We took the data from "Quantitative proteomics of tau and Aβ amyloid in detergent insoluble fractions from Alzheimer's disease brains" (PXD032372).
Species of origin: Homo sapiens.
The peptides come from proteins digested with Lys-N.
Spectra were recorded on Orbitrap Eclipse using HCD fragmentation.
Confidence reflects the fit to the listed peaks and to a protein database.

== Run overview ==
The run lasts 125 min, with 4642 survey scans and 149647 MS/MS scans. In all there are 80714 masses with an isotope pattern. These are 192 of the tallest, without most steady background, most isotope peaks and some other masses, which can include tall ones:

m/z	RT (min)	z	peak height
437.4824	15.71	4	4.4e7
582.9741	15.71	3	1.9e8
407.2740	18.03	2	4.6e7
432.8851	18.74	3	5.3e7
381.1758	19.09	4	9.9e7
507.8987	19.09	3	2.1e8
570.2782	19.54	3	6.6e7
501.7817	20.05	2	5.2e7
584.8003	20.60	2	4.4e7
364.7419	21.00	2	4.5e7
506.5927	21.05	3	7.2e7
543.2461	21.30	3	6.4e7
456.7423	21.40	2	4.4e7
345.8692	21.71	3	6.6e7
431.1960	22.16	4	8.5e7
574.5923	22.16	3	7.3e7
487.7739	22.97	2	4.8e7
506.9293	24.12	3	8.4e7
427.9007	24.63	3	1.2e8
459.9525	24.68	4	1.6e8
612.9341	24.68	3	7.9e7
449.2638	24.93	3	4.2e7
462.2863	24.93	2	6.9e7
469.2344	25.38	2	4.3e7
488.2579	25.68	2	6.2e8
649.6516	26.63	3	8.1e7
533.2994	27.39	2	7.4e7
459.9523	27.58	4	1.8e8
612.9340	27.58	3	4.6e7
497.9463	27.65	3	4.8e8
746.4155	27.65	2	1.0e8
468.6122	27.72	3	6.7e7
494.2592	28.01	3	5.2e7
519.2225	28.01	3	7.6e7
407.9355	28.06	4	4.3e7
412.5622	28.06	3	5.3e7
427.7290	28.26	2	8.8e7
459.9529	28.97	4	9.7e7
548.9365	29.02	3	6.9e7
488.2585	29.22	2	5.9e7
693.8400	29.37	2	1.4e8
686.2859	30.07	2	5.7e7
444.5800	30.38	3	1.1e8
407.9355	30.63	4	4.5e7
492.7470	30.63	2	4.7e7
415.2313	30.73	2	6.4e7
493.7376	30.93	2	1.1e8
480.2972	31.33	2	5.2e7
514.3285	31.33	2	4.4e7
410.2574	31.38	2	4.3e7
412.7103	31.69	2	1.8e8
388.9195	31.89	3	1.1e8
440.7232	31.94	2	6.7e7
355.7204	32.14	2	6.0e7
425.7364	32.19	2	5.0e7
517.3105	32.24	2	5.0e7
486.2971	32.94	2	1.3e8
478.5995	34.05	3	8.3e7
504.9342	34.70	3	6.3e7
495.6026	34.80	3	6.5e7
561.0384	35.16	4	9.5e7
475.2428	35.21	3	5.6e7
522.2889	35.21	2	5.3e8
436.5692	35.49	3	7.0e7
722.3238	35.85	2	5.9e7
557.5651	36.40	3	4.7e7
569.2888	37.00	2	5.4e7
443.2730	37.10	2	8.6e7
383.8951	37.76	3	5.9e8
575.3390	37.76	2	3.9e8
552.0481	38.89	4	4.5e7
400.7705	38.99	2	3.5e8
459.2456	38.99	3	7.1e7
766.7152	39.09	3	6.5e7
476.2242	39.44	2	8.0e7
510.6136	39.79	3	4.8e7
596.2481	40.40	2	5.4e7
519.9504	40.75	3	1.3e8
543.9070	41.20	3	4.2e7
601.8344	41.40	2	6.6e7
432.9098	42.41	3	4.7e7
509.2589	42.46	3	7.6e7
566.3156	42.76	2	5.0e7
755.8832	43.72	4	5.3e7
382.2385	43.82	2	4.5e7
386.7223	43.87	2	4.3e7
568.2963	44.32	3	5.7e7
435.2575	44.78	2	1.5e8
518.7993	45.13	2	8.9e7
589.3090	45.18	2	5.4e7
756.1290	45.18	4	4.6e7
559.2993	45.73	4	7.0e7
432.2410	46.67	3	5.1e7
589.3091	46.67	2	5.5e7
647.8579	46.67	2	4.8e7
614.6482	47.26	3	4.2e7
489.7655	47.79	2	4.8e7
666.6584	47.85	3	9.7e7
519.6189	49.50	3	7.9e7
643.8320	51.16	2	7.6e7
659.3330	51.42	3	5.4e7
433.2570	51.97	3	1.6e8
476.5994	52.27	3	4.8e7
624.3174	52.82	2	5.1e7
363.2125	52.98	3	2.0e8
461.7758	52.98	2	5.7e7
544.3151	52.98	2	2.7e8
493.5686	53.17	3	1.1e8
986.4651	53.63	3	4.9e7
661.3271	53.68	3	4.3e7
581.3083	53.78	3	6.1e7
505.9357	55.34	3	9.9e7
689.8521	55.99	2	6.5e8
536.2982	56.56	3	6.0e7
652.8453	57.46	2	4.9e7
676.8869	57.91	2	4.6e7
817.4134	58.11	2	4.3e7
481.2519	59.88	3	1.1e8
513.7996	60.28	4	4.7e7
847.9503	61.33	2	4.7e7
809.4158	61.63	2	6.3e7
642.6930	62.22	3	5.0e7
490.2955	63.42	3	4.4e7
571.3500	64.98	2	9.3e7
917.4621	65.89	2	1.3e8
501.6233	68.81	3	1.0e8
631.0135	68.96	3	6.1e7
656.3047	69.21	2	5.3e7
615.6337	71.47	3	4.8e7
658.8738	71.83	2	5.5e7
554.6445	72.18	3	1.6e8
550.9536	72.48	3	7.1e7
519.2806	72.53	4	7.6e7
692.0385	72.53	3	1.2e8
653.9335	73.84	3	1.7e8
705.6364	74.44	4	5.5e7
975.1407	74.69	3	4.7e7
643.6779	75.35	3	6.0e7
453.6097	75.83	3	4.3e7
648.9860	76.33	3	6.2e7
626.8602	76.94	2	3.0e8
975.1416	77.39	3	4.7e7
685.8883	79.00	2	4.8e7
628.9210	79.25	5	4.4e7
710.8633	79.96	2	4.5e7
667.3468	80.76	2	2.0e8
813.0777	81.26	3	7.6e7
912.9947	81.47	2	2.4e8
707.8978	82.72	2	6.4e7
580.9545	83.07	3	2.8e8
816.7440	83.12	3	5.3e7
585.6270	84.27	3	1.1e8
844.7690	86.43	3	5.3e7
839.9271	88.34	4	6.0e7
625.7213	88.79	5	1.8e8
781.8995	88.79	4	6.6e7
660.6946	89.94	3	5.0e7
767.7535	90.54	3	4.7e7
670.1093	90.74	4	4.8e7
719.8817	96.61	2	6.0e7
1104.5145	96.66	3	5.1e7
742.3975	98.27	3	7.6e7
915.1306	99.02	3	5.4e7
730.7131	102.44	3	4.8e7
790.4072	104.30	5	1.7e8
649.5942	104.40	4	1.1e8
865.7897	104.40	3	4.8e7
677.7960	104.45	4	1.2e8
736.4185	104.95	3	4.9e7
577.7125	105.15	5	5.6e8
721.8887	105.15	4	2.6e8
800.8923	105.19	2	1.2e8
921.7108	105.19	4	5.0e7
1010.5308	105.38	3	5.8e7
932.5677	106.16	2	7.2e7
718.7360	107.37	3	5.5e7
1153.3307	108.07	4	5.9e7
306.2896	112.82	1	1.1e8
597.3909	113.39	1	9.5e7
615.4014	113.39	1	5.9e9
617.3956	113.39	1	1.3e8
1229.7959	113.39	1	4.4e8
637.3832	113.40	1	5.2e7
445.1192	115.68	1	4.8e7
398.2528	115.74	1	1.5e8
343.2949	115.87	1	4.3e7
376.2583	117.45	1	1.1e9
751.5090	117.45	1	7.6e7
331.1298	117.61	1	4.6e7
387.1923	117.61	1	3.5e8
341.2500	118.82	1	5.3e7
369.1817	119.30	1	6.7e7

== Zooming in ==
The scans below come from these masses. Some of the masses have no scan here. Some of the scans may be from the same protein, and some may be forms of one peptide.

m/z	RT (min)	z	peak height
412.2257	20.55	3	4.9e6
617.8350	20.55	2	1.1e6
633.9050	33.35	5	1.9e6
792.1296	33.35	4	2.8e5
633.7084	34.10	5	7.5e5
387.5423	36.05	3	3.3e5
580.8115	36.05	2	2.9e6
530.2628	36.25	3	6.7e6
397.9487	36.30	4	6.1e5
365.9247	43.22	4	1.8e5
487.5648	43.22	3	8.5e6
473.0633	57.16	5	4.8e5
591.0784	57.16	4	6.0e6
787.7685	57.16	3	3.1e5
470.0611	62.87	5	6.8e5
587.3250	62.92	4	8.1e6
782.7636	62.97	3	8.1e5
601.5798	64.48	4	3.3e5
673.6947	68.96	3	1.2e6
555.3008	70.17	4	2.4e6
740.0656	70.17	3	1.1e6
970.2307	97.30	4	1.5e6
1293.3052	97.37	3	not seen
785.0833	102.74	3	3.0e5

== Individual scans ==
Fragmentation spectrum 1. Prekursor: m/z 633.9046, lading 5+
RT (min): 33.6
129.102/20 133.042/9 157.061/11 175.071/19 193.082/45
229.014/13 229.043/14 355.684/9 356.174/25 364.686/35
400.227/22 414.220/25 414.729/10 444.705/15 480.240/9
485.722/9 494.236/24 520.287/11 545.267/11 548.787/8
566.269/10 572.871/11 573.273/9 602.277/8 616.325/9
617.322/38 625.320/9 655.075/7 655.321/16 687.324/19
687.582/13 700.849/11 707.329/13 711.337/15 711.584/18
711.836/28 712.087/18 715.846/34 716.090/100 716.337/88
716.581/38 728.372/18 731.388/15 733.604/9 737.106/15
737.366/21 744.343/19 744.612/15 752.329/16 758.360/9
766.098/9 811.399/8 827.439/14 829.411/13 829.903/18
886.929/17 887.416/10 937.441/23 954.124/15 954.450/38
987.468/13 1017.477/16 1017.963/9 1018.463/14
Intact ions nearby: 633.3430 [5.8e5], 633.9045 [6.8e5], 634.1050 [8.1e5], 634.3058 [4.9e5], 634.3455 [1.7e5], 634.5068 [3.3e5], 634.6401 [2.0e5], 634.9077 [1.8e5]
ID: KDRVNDVC(+57.02)TN(+0.98)GQDLIKKNNHHEENISS
Conf.: good, 85%
Source protein: Spectrin alpha chain, non-erythrocytic 1 (SPTAN1, Q13813)
Explained peaks:
193.082 → y2
364.686 → b6^2
356.174 → b6-NH3^2
414.220 → b7^2
494.236 → b8^2
400.227 → b3
175.071 → y2-H2O
728.372 → b6
752.329 → b13^2
954.124 → b24^3
711.337 → b6-NH3
827.439 → b7
987.468 → b8
485.722 → b8-NH3^2
355.684 → b6-H2O^2
133.042 → Imm-C(cam)
602.277 → b10^2

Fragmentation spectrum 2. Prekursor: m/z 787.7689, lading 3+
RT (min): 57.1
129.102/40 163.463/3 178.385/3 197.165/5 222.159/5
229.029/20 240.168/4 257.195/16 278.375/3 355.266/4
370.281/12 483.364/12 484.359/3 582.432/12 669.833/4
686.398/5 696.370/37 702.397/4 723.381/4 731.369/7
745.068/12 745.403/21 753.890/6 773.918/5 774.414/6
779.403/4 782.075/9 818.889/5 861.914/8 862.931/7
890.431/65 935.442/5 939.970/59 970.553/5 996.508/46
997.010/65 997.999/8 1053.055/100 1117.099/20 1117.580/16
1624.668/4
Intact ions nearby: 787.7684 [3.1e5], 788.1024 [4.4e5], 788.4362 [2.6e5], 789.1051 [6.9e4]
ID: KKLLVGSEDYGRDLTGVQNLR
Conf.: good, 90%
Source protein: Spectrin alpha chain, non-erythrocytic 1 (SPTAN1, Q13813)
Explained peaks:
1053.055 → y19^2
890.431 → y16^2
997.010 → y18^2 M+1
939.970 → y17^2
996.508 → y18^2
129.102 → b2^2
696.370 → y12^2
745.403 → y20^3 M+1
1117.099 → y20^2
257.195 → b2
582.432 → b5
483.364 → b4
745.068 → y20^3
370.281 → b3
861.914 → y15^2
753.890 → y13^2
686.398 → y6
970.553 → b9
240.168 → b2-NH3

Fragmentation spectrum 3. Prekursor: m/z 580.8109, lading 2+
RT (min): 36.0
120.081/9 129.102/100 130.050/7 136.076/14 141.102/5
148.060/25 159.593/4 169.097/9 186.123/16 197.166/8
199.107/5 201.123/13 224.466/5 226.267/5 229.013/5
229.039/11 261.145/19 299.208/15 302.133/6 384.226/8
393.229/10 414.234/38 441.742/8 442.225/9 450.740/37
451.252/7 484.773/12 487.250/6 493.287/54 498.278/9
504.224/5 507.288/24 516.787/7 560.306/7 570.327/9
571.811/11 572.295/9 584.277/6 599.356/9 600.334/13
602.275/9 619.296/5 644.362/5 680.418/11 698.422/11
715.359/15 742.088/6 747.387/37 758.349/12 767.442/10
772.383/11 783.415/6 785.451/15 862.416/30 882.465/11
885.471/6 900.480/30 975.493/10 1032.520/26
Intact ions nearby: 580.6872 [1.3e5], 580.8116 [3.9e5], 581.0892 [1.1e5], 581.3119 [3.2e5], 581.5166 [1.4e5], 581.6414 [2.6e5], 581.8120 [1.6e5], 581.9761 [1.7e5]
ID: KGLN(+0.98)GKVSDLE
Conf.: firm, 99%
Source protein: Spectrin alpha chain, non-erythrocytic 1 (SPTAN1, Q13813)
Explained peaks:
414.234 → b4
747.387 → y7
450.740 → b9^2
900.480 → b9
862.416 → y8
1032.520 → y10
148.060 → y1
507.288 → b10^2
261.145 → y2
186.123 → b2
785.451 → b8
299.208 → b3
571.811 → precursor-H2O^2
882.465 → b9-H2O
698.422 → b7
975.493 → y9
767.442 → b8-H2O
393.229 → b8^2
599.356 → b6
169.097 → b2-NH3
498.278 → b10-H2O^2
442.225 → b9-NH3^2
572.295 → precursor-NH3^2
441.742 → b9-H2O^2
384.226 → b8-H2O^2
130.050 → y1-H2O
302.133 → internal-VSD

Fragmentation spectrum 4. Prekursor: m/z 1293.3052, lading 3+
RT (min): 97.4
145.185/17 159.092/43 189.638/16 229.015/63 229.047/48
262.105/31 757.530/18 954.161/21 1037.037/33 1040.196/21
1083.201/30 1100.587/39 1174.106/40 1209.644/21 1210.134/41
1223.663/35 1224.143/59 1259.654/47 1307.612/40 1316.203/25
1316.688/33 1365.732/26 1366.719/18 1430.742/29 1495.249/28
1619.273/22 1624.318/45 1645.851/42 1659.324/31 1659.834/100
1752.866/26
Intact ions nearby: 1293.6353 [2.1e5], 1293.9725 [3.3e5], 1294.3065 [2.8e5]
ID: KQLAAARGQRLEESLEYQQFVANVEEEEAWINE
Conf.: tentative, 60%
Source protein: Spectrin alpha chain, non-erythrocytic 1 (SPTAN1, Q13813), if the peptide is right
Explained peaks:
1659.834 → b29^2 M+1
159.092 → Imm-W
1174.106 → b20^2
1100.587 → b19^2
1223.663 → b21^2
262.105 → y2
1659.324 → b29^2
1365.732 → b24^2
1316.203 → b23^2

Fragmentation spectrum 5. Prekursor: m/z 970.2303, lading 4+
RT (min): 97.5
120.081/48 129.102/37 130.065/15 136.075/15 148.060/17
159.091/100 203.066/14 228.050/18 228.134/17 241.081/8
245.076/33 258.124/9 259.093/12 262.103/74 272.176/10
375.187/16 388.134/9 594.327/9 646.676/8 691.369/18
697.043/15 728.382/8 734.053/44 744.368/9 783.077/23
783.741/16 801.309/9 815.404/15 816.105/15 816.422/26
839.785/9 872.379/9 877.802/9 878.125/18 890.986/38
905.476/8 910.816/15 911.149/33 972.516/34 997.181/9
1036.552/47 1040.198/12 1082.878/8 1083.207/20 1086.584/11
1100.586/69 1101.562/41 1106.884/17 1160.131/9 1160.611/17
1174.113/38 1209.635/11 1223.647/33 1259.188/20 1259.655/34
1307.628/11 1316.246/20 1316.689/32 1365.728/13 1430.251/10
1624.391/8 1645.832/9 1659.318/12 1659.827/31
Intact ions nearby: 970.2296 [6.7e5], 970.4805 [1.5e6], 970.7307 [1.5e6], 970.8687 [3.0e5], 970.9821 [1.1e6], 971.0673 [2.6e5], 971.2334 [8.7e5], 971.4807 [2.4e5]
ID: KQLAAARGQRLEESLEYQQFVANVEEEEAWINE
Conf.: good, 90%
Source protein: Spectrin alpha chain, non-erythrocytic 1 (SPTAN1, Q13813)
Explained peaks:
159.091 → Imm-W
262.103 → y2
1100.586 → b19^2
120.081 → b2-H2O^2
1036.552 → b18^2
734.053 → b19^3
1174.113 → b20^2
890.986 → b16^2
972.516 → b17^2
245.076 → y2-NH3
911.149 → b24^3 M+1
1223.647 → b21^2
1659.827 → b29^2 M+1
783.077 → b20^3
1083.207 → b28^3 M+1
1259.188 → b22^2
691.369 → b18^3
148.060 → y1
228.134 → internal-IN
375.187 → y3
136.075 → Imm-Y
910.816 → b24^3
816.105 → b21^3
1365.728 → b24^2
1659.318 → b29^2
259.093 → internal-EE
1430.251 → b25^2
877.802 → b23^3
839.785 → b22^3
594.327 → b16^3
872.379 → y7-H2O
388.134 → internal-EEE
258.124 → internal-AW
241.081 → internal-EE-H2O
1082.878 → b28^3

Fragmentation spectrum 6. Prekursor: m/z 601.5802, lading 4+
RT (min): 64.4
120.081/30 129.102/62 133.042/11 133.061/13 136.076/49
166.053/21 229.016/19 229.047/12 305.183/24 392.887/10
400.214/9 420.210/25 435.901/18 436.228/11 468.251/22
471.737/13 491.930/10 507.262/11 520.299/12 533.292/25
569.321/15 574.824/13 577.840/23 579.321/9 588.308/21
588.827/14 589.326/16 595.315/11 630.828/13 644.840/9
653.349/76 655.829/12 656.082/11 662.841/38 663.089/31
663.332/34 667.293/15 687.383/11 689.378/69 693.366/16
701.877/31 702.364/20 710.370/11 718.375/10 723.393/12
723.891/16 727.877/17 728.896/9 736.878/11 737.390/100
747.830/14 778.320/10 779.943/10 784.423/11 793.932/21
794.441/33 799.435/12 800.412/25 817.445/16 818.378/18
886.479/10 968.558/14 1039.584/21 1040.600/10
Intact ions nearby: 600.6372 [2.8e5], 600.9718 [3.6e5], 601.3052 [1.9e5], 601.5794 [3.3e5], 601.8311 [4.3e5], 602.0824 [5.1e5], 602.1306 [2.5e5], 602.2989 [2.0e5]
ID: KRLEAE(+57.02)LAAHEPAIQGVLDTGK
Conf.: speculative, 25%
Other contenders: KRLE(+57.02)AELAAHEPAIQGVLDTGK, speculative, 25%; K(+57.02)RLEAELAAHEPAIQGVLDTGK, speculative, 20%
Source protein: Spectrin alpha chain, non-erythrocytic 1 (SPTAN1, Q13813), if the peptide is right
Explained peaks, assuming the first:
737.390 → b13^2
653.349 → b11^2
689.378 → y7
129.102 → y1-H2O
794.441 → b14^2 M+1
701.877 → b12^2
800.412 → y8-NH3
533.292 → y5
420.210 → y4
305.183 → y3
468.251 → b12^3
1039.584 → b9
793.932 → b14^2
435.901 → b11^3
693.366 → b12-NH3^2
817.445 → y8
589.326 → b10^2 M+1
588.827 → b10^2
968.558 → b8
799.435 → y8-H2O
520.299 → b9^2
784.423 → b6
491.930 → b13^3
718.375 → y14^2
886.479 → b16^2
392.887 → b10^3
400.214 → y8-H2O^2
644.840 → b11-NH3^2

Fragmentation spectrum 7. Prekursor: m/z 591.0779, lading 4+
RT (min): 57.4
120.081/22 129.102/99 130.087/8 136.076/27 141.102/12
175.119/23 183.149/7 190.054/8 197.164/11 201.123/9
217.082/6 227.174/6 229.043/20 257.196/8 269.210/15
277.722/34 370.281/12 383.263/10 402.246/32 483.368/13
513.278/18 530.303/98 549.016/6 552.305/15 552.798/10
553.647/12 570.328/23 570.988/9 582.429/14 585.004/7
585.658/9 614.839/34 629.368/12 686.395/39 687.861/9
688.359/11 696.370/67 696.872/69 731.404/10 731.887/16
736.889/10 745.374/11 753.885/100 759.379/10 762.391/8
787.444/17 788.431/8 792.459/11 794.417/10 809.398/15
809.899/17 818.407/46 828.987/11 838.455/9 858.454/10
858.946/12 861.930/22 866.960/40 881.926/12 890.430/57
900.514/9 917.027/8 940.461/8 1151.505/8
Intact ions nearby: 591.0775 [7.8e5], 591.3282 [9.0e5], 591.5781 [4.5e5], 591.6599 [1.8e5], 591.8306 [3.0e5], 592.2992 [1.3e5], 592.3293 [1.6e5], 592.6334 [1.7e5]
The same neutral mass as scan 2, in a different charge state and at about the same time. Shared peaks include that scan's b3, b4, b5, y6, y12^2, y13^2, y15^2 and y16^2.
ID: KKLLVGSEDYGRDLTGVQNLR
Conf.: firm, 99%
Source protein: Spectrin alpha chain, non-erythrocytic 1 (SPTAN1, Q13813)
Explained peaks:
753.885 → y13^2
129.102 → b2^2
530.303 → y4
696.872 → y12^2 M+1
696.370 → y12^2
890.430 → y16^2
818.407 → y14^2
866.960 → b16^2
686.395 → y6
614.839 → y11^2
402.246 → y3
136.076 → Imm-Y
175.119 → y1
861.930 → y15^2
513.278 → y4-NH3
809.899 → y14-NH3^2
787.444 → y7
809.398 → y14-H2O^2
582.429 → b5
483.368 → b4
881.926 → y16-NH3^2
629.368 → y5
370.281 → b3
745.374 → y13-NH3^2
688.359 → y12-NH3^2 M+1
858.454 → b16-NH3^2
383.263 → internal-LLVG
900.514 → y8
838.455 → b15^2
687.861 → y12-NH3^2
257.196 → b2
217.082 → internal-SE
227.174 → internal-LL

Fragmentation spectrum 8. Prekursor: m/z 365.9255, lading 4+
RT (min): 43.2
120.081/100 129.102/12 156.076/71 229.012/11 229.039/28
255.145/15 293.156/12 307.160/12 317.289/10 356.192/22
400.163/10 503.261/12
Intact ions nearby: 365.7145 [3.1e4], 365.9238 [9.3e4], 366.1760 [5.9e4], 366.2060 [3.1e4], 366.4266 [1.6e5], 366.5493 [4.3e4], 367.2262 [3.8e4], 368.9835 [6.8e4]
ID: KHEAFETDFTVH
Conf.: good, 90%
Source protein: Spectrin alpha chain, non-erythrocytic 1 (SPTAN1, Q13813)
Explained peaks:
120.081 → Imm-F
156.076 → y1
356.192 → y3
255.145 → y2
503.261 → y4
307.160 → b5^2

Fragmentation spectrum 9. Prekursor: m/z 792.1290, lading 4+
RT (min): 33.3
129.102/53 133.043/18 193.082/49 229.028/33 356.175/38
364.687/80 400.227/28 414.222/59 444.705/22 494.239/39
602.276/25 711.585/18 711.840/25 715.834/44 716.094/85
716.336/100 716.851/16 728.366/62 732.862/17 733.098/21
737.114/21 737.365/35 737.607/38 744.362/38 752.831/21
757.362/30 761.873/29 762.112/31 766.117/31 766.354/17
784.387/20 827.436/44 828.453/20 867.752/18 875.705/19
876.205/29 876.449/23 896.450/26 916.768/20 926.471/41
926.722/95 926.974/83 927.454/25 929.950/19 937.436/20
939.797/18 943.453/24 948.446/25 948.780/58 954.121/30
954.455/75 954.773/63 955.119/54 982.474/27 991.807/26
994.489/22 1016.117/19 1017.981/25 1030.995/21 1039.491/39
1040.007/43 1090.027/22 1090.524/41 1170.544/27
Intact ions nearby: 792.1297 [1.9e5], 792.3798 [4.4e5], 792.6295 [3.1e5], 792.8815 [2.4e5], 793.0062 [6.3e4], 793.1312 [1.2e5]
Same neutral mass as scan 1, at another charge and at about the same time. Recurring here: that scan's b6, b6^2, b7, b7^2, b8^2, b10^2, b24^3 and y2.
ID: KDRVNDVC(+57.02)TN(+0.98)GQDLIKKNNHHEENISS
Conf.: tentative, 50%
Other contenders: KDRVNDVC(+57.02)TNGQDLIKKNNHHEEN(+0.98)ISS, speculative, 10%; KDRVNDVC(+57.02)TNGQDLIKKNN(+0.98)HHEENISS, speculative, 10%; KDRVNDVC(+57.02)TNGQDLIKKN(+0.98)NHHEENISS, speculative, 10%
Source protein: Spectrin alpha chain, non-erythrocytic 1 (SPTAN1, Q13813), if the peptide is right
Explained peaks, assuming the first:
364.687 → b6^2
954.455 → b24^3 M+1
728.366 → b6
414.222 → b7^2
193.082 → y2
827.436 → b7
1090.524 → y19^2 M+1
1039.491 → y18^2
494.239 → b8^2
356.175 → b6-NH3^2
954.121 → b24^3
400.227 → b3
991.807 → b25^3
602.276 → b10^2
1090.027 → y19^2
1030.995 → y18-NH3^2
784.387 → b20^3
133.043 → Imm-C(cam)

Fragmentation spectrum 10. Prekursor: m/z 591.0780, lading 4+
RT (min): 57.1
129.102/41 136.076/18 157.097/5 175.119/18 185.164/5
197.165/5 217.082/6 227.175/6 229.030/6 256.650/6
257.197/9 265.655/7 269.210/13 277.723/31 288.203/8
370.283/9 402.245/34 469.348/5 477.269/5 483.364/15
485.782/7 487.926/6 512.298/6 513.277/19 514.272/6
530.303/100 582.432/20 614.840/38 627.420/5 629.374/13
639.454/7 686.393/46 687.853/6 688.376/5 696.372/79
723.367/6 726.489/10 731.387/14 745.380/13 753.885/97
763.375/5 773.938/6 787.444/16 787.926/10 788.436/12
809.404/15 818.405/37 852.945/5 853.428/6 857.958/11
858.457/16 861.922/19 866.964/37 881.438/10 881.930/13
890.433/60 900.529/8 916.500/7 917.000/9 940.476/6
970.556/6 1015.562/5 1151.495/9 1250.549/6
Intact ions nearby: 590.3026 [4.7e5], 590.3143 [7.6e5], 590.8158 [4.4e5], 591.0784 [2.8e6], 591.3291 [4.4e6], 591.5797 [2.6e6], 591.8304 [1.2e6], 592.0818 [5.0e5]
Same precursor as scan 7 and at about the same time. Shared peaks include scan 7's y7, y8, y11^2, y12^2, y13^2, y14^2, y15^2 and y16^2.
ID: KKLLVGSEDYGRDLTGVQNLR
Conf.: firm, 99%
Source protein: Spectrin alpha chain, non-erythrocytic 1 (SPTAN1, Q13813)
Explained peaks:
530.303 → y4
753.885 → y13^2
696.372 → y12^2
890.433 → y16^2
686.393 → y6
129.102 → b2^2
614.840 → y11^2
866.964 → b16^2
818.405 → y14^2
402.245 → y3
582.432 → b5
861.922 → y15^2
513.277 → y4-NH3
175.119 → y1
136.076 → Imm-Y
787.444 → y7
858.457 → b16-NH3^2
483.364 → b4
809.404 → y14-H2O^2
731.387 → b13^2
629.374 → y5
857.958 → b16-H2O^2
726.489 → b7
787.926 → b14^2
257.197 → b2
370.283 → b3
917.000 → b17^2 M+1
288.203 → y2
900.529 → y8
485.782 → b9^2
639.454 → b6
265.655 → y4^2
916.500 → b17^2
687.853 → y12-NH3^2
970.556 → b9
227.175 → internal-LL
217.082 → internal-SE
487.926 → b13^3
477.269 → b9-NH3^2
157.097 → internal-VG

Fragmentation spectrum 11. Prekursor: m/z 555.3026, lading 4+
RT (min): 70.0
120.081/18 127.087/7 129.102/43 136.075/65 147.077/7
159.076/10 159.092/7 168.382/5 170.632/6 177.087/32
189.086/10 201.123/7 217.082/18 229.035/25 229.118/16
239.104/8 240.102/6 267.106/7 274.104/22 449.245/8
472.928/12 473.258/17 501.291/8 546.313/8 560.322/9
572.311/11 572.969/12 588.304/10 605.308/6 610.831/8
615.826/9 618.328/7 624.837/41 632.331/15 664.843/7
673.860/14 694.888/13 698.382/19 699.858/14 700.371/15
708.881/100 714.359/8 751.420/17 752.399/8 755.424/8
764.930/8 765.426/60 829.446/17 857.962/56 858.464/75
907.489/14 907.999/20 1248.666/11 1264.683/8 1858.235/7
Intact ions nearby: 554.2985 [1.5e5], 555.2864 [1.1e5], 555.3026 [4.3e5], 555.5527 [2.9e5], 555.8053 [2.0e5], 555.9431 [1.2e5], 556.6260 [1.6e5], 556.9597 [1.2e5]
ID: KRLEAELAAHEPAIQGVLDTG
Conf.: good, 90%
Source protein: Spectrin alpha chain, non-erythrocytic 1 (SPTAN1, Q13813)
Explained peaks:
708.881 → b13^2
858.464 → b16^2 M+1
765.426 → b14^2
857.962 → b16^2
624.837 → b11^2
177.087 → y2
274.104 → y3-H2O
217.082 → internal-DT
473.258 → b13^3 M+1
829.446 → b15^2
229.118 → internal-LD
700.371 → b13-NH3^2
907.489 → b17^2
472.928 → b13^3
572.311 → b16^3
1248.666 → b11
159.076 → y2-H2O
189.086 → internal-DT-CO
560.322 → b10^2
615.826 → b11-H2O^2
449.245 → b12^3
664.843 → b12-NH3^2
201.123 → internal-LD-CO
267.106 → internal-HE

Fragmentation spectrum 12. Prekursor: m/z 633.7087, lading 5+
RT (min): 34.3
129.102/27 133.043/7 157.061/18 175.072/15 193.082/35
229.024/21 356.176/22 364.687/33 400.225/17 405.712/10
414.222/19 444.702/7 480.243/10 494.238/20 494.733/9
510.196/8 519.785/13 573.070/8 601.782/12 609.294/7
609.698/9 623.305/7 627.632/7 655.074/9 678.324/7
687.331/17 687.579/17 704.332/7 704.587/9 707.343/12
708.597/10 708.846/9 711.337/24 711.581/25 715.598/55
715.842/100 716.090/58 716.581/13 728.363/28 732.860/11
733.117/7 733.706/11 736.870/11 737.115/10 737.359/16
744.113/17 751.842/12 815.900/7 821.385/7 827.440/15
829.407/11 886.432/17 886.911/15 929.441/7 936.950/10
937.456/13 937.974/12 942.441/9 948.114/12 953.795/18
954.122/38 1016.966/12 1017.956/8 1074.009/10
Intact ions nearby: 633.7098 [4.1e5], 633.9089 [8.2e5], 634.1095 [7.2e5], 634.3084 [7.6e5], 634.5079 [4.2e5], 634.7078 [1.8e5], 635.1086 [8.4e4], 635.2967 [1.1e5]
Compared with scan 1, this peptide measures about 0.98 Da lighter. Shared peaks include that scan's b3, b6, b6^2, b7, b7^2, b8^2 and y2. Shifted by that mass, divided by the ion's charge: scan 1's b10^2 to 601.782, b13^2 to 751.842, b24^3 to 953.795.
ID: KDRVNDVC(+57.02)TNGQDLIKKNNHHEENISS
Conf.: good, 90%
Source protein: Spectrin alpha chain, non-erythrocytic 1 (SPTAN1, Q13813)
Explained peaks:
954.122 → b24^3 M+1
193.082 → y2
364.687 → b6^2
728.363 → b6
711.337 → b6-NH3
356.176 → b6-NH3^2
494.238 → b8^2
414.222 → b7^2
953.795 → b24^3
400.225 → b3
827.440 → b7
175.072 → y2-H2O
751.842 → b13^2
601.782 → b10^2
405.712 → b7-NH3^2
510.196 → internal-HEEN
133.043 → Imm-C(cam)

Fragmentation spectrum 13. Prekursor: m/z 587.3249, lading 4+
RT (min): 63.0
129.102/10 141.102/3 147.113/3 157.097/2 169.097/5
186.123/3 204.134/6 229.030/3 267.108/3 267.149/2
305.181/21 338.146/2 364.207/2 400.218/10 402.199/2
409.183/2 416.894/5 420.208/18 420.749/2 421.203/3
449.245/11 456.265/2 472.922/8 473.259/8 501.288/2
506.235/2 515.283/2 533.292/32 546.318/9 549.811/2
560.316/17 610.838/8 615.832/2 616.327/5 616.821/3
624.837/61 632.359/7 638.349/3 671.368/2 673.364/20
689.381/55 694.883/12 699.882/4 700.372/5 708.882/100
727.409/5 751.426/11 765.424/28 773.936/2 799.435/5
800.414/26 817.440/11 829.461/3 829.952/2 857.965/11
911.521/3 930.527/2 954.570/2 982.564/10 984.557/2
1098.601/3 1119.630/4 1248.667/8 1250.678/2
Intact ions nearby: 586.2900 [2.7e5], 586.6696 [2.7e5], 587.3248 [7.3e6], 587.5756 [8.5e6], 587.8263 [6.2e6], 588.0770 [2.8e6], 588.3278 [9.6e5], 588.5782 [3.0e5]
Relative to scan 11, the neutral mass is about 128.09 Da heavier. The peaks in common include scan 11's b10^2, b11, b11^2, b12^3, b13^2, b13^3, b14^2 and b16^2. Moved by the same mass: that scan's y2 to 305.181 (y3 here).
ID: KRLEAELAAHEPAIQGVLDTGK
Conf.: firm, 99%
Source protein: Spectrin alpha chain, non-erythrocytic 1 (SPTAN1, Q13813)
Explained peaks:
708.882 → b13^2
624.837 → b11^2
689.381 → y7
533.292 → y5
765.424 → b14^2
800.414 → y8-NH3
305.181 → y3
673.364 → b12^2
420.208 → y4
560.316 → b10^2
857.965 → b16^2
449.245 → b12^3
817.440 → y8
982.564 → b9
129.102 → y1-H2O
400.218 → y8-H2O^2
1248.667 → b11
473.259 → b13^3 M+1
472.922 → b13^3
632.359 → y6
204.134 → y2
700.372 → b13-NH3^2
616.327 → b11-NH3^2
727.409 → b6
169.097 → internal-PA
799.435 → y8-H2O
416.894 → b11^3
699.882 → b13-H2O^2
1119.630 → b10
147.113 → y1
186.123 → y2-H2O
911.521 → b8
267.108 → internal-HE
141.102 → internal-PA-CO
402.199 → y4-H2O
671.368 → y7-H2O
409.183 → internal-AAHE
615.832 → b11-H2O^2
549.811 → y11^2
420.749 → b7^2
930.527 → y9
501.288 → y10^2
954.570 → a9
338.146 → internal-AHE
364.207 → b6^2
267.149 → y5^2
157.097 → internal-GV
515.283 → y5-H2O
456.265 → b8^2

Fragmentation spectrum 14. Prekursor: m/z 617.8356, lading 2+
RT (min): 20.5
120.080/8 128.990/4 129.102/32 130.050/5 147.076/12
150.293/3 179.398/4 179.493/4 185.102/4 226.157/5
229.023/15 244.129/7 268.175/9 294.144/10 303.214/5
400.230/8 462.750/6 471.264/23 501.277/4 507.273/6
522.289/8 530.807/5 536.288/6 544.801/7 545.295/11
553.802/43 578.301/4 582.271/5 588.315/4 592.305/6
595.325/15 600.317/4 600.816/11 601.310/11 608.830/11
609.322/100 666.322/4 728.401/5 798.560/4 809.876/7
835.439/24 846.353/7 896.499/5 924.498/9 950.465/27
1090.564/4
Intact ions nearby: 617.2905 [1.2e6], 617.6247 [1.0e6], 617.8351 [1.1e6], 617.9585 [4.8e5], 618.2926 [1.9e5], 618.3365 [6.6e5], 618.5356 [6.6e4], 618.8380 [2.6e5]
ID: KRDTINGRFQ
Conf.: firm, 99%
Source protein: Spectrin alpha chain, non-erythrocytic 1 (SPTAN1, Q13813)
Explained peaks:
609.322 → precursor-NH3^2
950.465 → y8
835.439 → y7
471.264 → b8^2
147.076 → y1
608.830 → precursor-H2O^2
294.144 → y2
924.498 → b8-NH3
268.175 → b2-NH3
400.230 → b3
120.080 → Imm-F
544.801 → b9^2
462.750 → b8-NH3^2
536.288 → b9-NH3^2
130.050 → y1-NH3
728.401 → b6
501.277 → b4

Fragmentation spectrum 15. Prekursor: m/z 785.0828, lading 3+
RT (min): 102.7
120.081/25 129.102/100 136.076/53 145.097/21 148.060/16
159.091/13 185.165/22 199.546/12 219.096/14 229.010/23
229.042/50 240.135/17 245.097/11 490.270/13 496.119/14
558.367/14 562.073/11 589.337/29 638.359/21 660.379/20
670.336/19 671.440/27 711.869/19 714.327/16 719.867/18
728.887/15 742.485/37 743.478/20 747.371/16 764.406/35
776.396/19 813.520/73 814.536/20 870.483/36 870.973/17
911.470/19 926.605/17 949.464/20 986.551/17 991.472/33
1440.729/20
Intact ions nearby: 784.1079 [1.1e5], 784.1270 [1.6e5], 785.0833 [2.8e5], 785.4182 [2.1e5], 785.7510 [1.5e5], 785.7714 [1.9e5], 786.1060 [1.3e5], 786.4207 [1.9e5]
ID: KM(+15.99)TLVASEDYGDTLAAIQGLLK
Conf.: good, 90%
Source protein: Spectrin alpha chain, non-erythrocytic 1 (SPTAN1, Q13813)
Explained peaks:
129.102 → y1-H2O
813.520 → y8
136.076 → Imm-Y
742.485 → y7
991.472 → b9
589.337 → b5
671.440 → y6
660.379 → b6
926.605 → y9
714.327 → b13^2
558.367 → y5
490.270 → b4

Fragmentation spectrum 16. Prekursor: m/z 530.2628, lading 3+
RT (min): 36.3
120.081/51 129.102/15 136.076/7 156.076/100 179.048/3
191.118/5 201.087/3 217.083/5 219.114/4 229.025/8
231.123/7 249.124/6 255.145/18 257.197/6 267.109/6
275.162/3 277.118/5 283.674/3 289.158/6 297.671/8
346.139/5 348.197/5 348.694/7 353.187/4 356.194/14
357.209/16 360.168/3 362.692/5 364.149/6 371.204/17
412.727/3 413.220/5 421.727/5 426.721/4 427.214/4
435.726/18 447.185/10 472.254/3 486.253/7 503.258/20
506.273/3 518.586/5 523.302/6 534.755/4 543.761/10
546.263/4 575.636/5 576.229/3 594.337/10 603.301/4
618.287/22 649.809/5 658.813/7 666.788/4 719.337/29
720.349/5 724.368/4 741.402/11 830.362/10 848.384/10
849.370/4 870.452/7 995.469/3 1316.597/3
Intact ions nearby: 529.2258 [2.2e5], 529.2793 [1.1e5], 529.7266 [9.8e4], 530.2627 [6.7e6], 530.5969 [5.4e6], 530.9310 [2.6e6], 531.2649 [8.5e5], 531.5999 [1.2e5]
Compared with scan 8, this peptide measures about 128.09 Da heavier. Recurring here: that scan's y1, y2, y3 and y4. Moved by the same mass, divided by the ion's charge: that scan's b5^2 to 371.204 (b6^2 here).
ID: KKHEAFETDFTVH
Conf.: firm, 99%
Source protein: Spectrin alpha chain, non-erythrocytic 1 (SPTAN1, Q13813)
Explained peaks:
156.076 → y1
120.081 → Imm-F
719.337 → y6
618.287 → y5
503.258 → y4
435.726 → b7^2
255.145 → y2
371.204 → b6^2
129.102 → b2^2
356.194 → y3
741.402 → b6
543.761 → b9^2
594.337 → b5
830.362 → y7-H2O
848.384 → y7
297.671 → b5^2
658.813 → b11-H2O^2
870.452 → b7
486.253 → b8^2
257.197 → b2
249.124 → internal-FT
289.158 → b5-NH3^2
364.149 → internal-TDF
267.109 → internal-HE
523.302 → b4
191.118 → internal-AF-CO
217.083 → internal-TD
277.118 → internal-FE
362.692 → b6-NH3^2
346.139 → internal-TDF-H2O
724.368 → b6-NH3
534.755 → b9-H2O^2
427.214 → b7-NH3^2
426.721 → b7-H2O^2
219.114 → internal-AF
666.788 → y11^2
506.273 → b4-NH3
360.168 → y6^2
201.087 → internal-EA

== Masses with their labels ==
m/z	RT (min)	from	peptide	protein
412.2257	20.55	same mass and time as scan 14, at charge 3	KRDTINGRFQ	SPTAN1
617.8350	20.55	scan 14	KRDTINGRFQ	SPTAN1
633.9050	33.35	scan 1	KDRVNDVC(+57.02)TN(+0.98)GQDLIKKNNHHEENISS	SPTAN1
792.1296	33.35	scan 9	KDRVNDVC(+57.02)TN(+0.98)GQDLIKKNNHHEENISS (uncertain)	SPTAN1, if the peptide is right
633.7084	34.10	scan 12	KDRVNDVC(+57.02)TNGQDLIKKNNHHEENISS	SPTAN1
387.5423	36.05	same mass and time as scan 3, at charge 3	KGLN(+0.98)GKVSDLE	SPTAN1
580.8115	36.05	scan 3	KGLN(+0.98)GKVSDLE	SPTAN1
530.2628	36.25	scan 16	KKHEAFETDFTVH	SPTAN1
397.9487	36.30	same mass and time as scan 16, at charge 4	KKHEAFETDFTVH	SPTAN1
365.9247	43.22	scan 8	KHEAFETDFTVH	SPTAN1
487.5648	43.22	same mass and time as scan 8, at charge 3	KHEAFETDFTVH	SPTAN1
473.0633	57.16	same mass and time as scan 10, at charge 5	KKLLVGSEDYGRDLTGVQNLR	SPTAN1
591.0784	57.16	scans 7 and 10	KKLLVGSEDYGRDLTGVQNLR	SPTAN1
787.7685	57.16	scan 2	KKLLVGSEDYGRDLTGVQNLR	SPTAN1
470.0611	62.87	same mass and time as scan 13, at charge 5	KRLEAELAAHEPAIQGVLDTGK	SPTAN1
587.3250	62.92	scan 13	KRLEAELAAHEPAIQGVLDTGK	SPTAN1
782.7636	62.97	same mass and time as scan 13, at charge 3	KRLEAELAAHEPAIQGVLDTGK	SPTAN1
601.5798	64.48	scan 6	KRLEAE(+57.02)LAAHEPAIQGVLDTGK (only a guess)	SPTAN1, if the peptide is right
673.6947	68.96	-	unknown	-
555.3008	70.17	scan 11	KRLEAELAAHEPAIQGVLDTG	SPTAN1
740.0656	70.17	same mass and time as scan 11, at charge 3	KRLEAELAAHEPAIQGVLDTG	SPTAN1
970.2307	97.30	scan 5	KQLAAARGQRLEESLEYQQFVANVEEEEAWINE	SPTAN1
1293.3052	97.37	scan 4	KQLAAARGQRLEESLEYQQFVANVEEEEAWINE (uncertain)	SPTAN1, if the peptide is right
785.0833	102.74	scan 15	KM(+15.99)TLVASEDYGDTLAAIQGLLK	SPTAN1

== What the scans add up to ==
- Scans 1, 2, 3, 5, 7, 8, 10, 11, 12, 13, 14, 15 and 16: 10 peptides of Spectrin alpha chain, non-erythrocytic 1 (SPTAN1, Q13813). These scans cover residues 1738-1747, 1783-1803, 1807-1828, 1856-1949 and 1952-1962 of its 2472 residues. Scans 4, 6 and 9 may belong here too.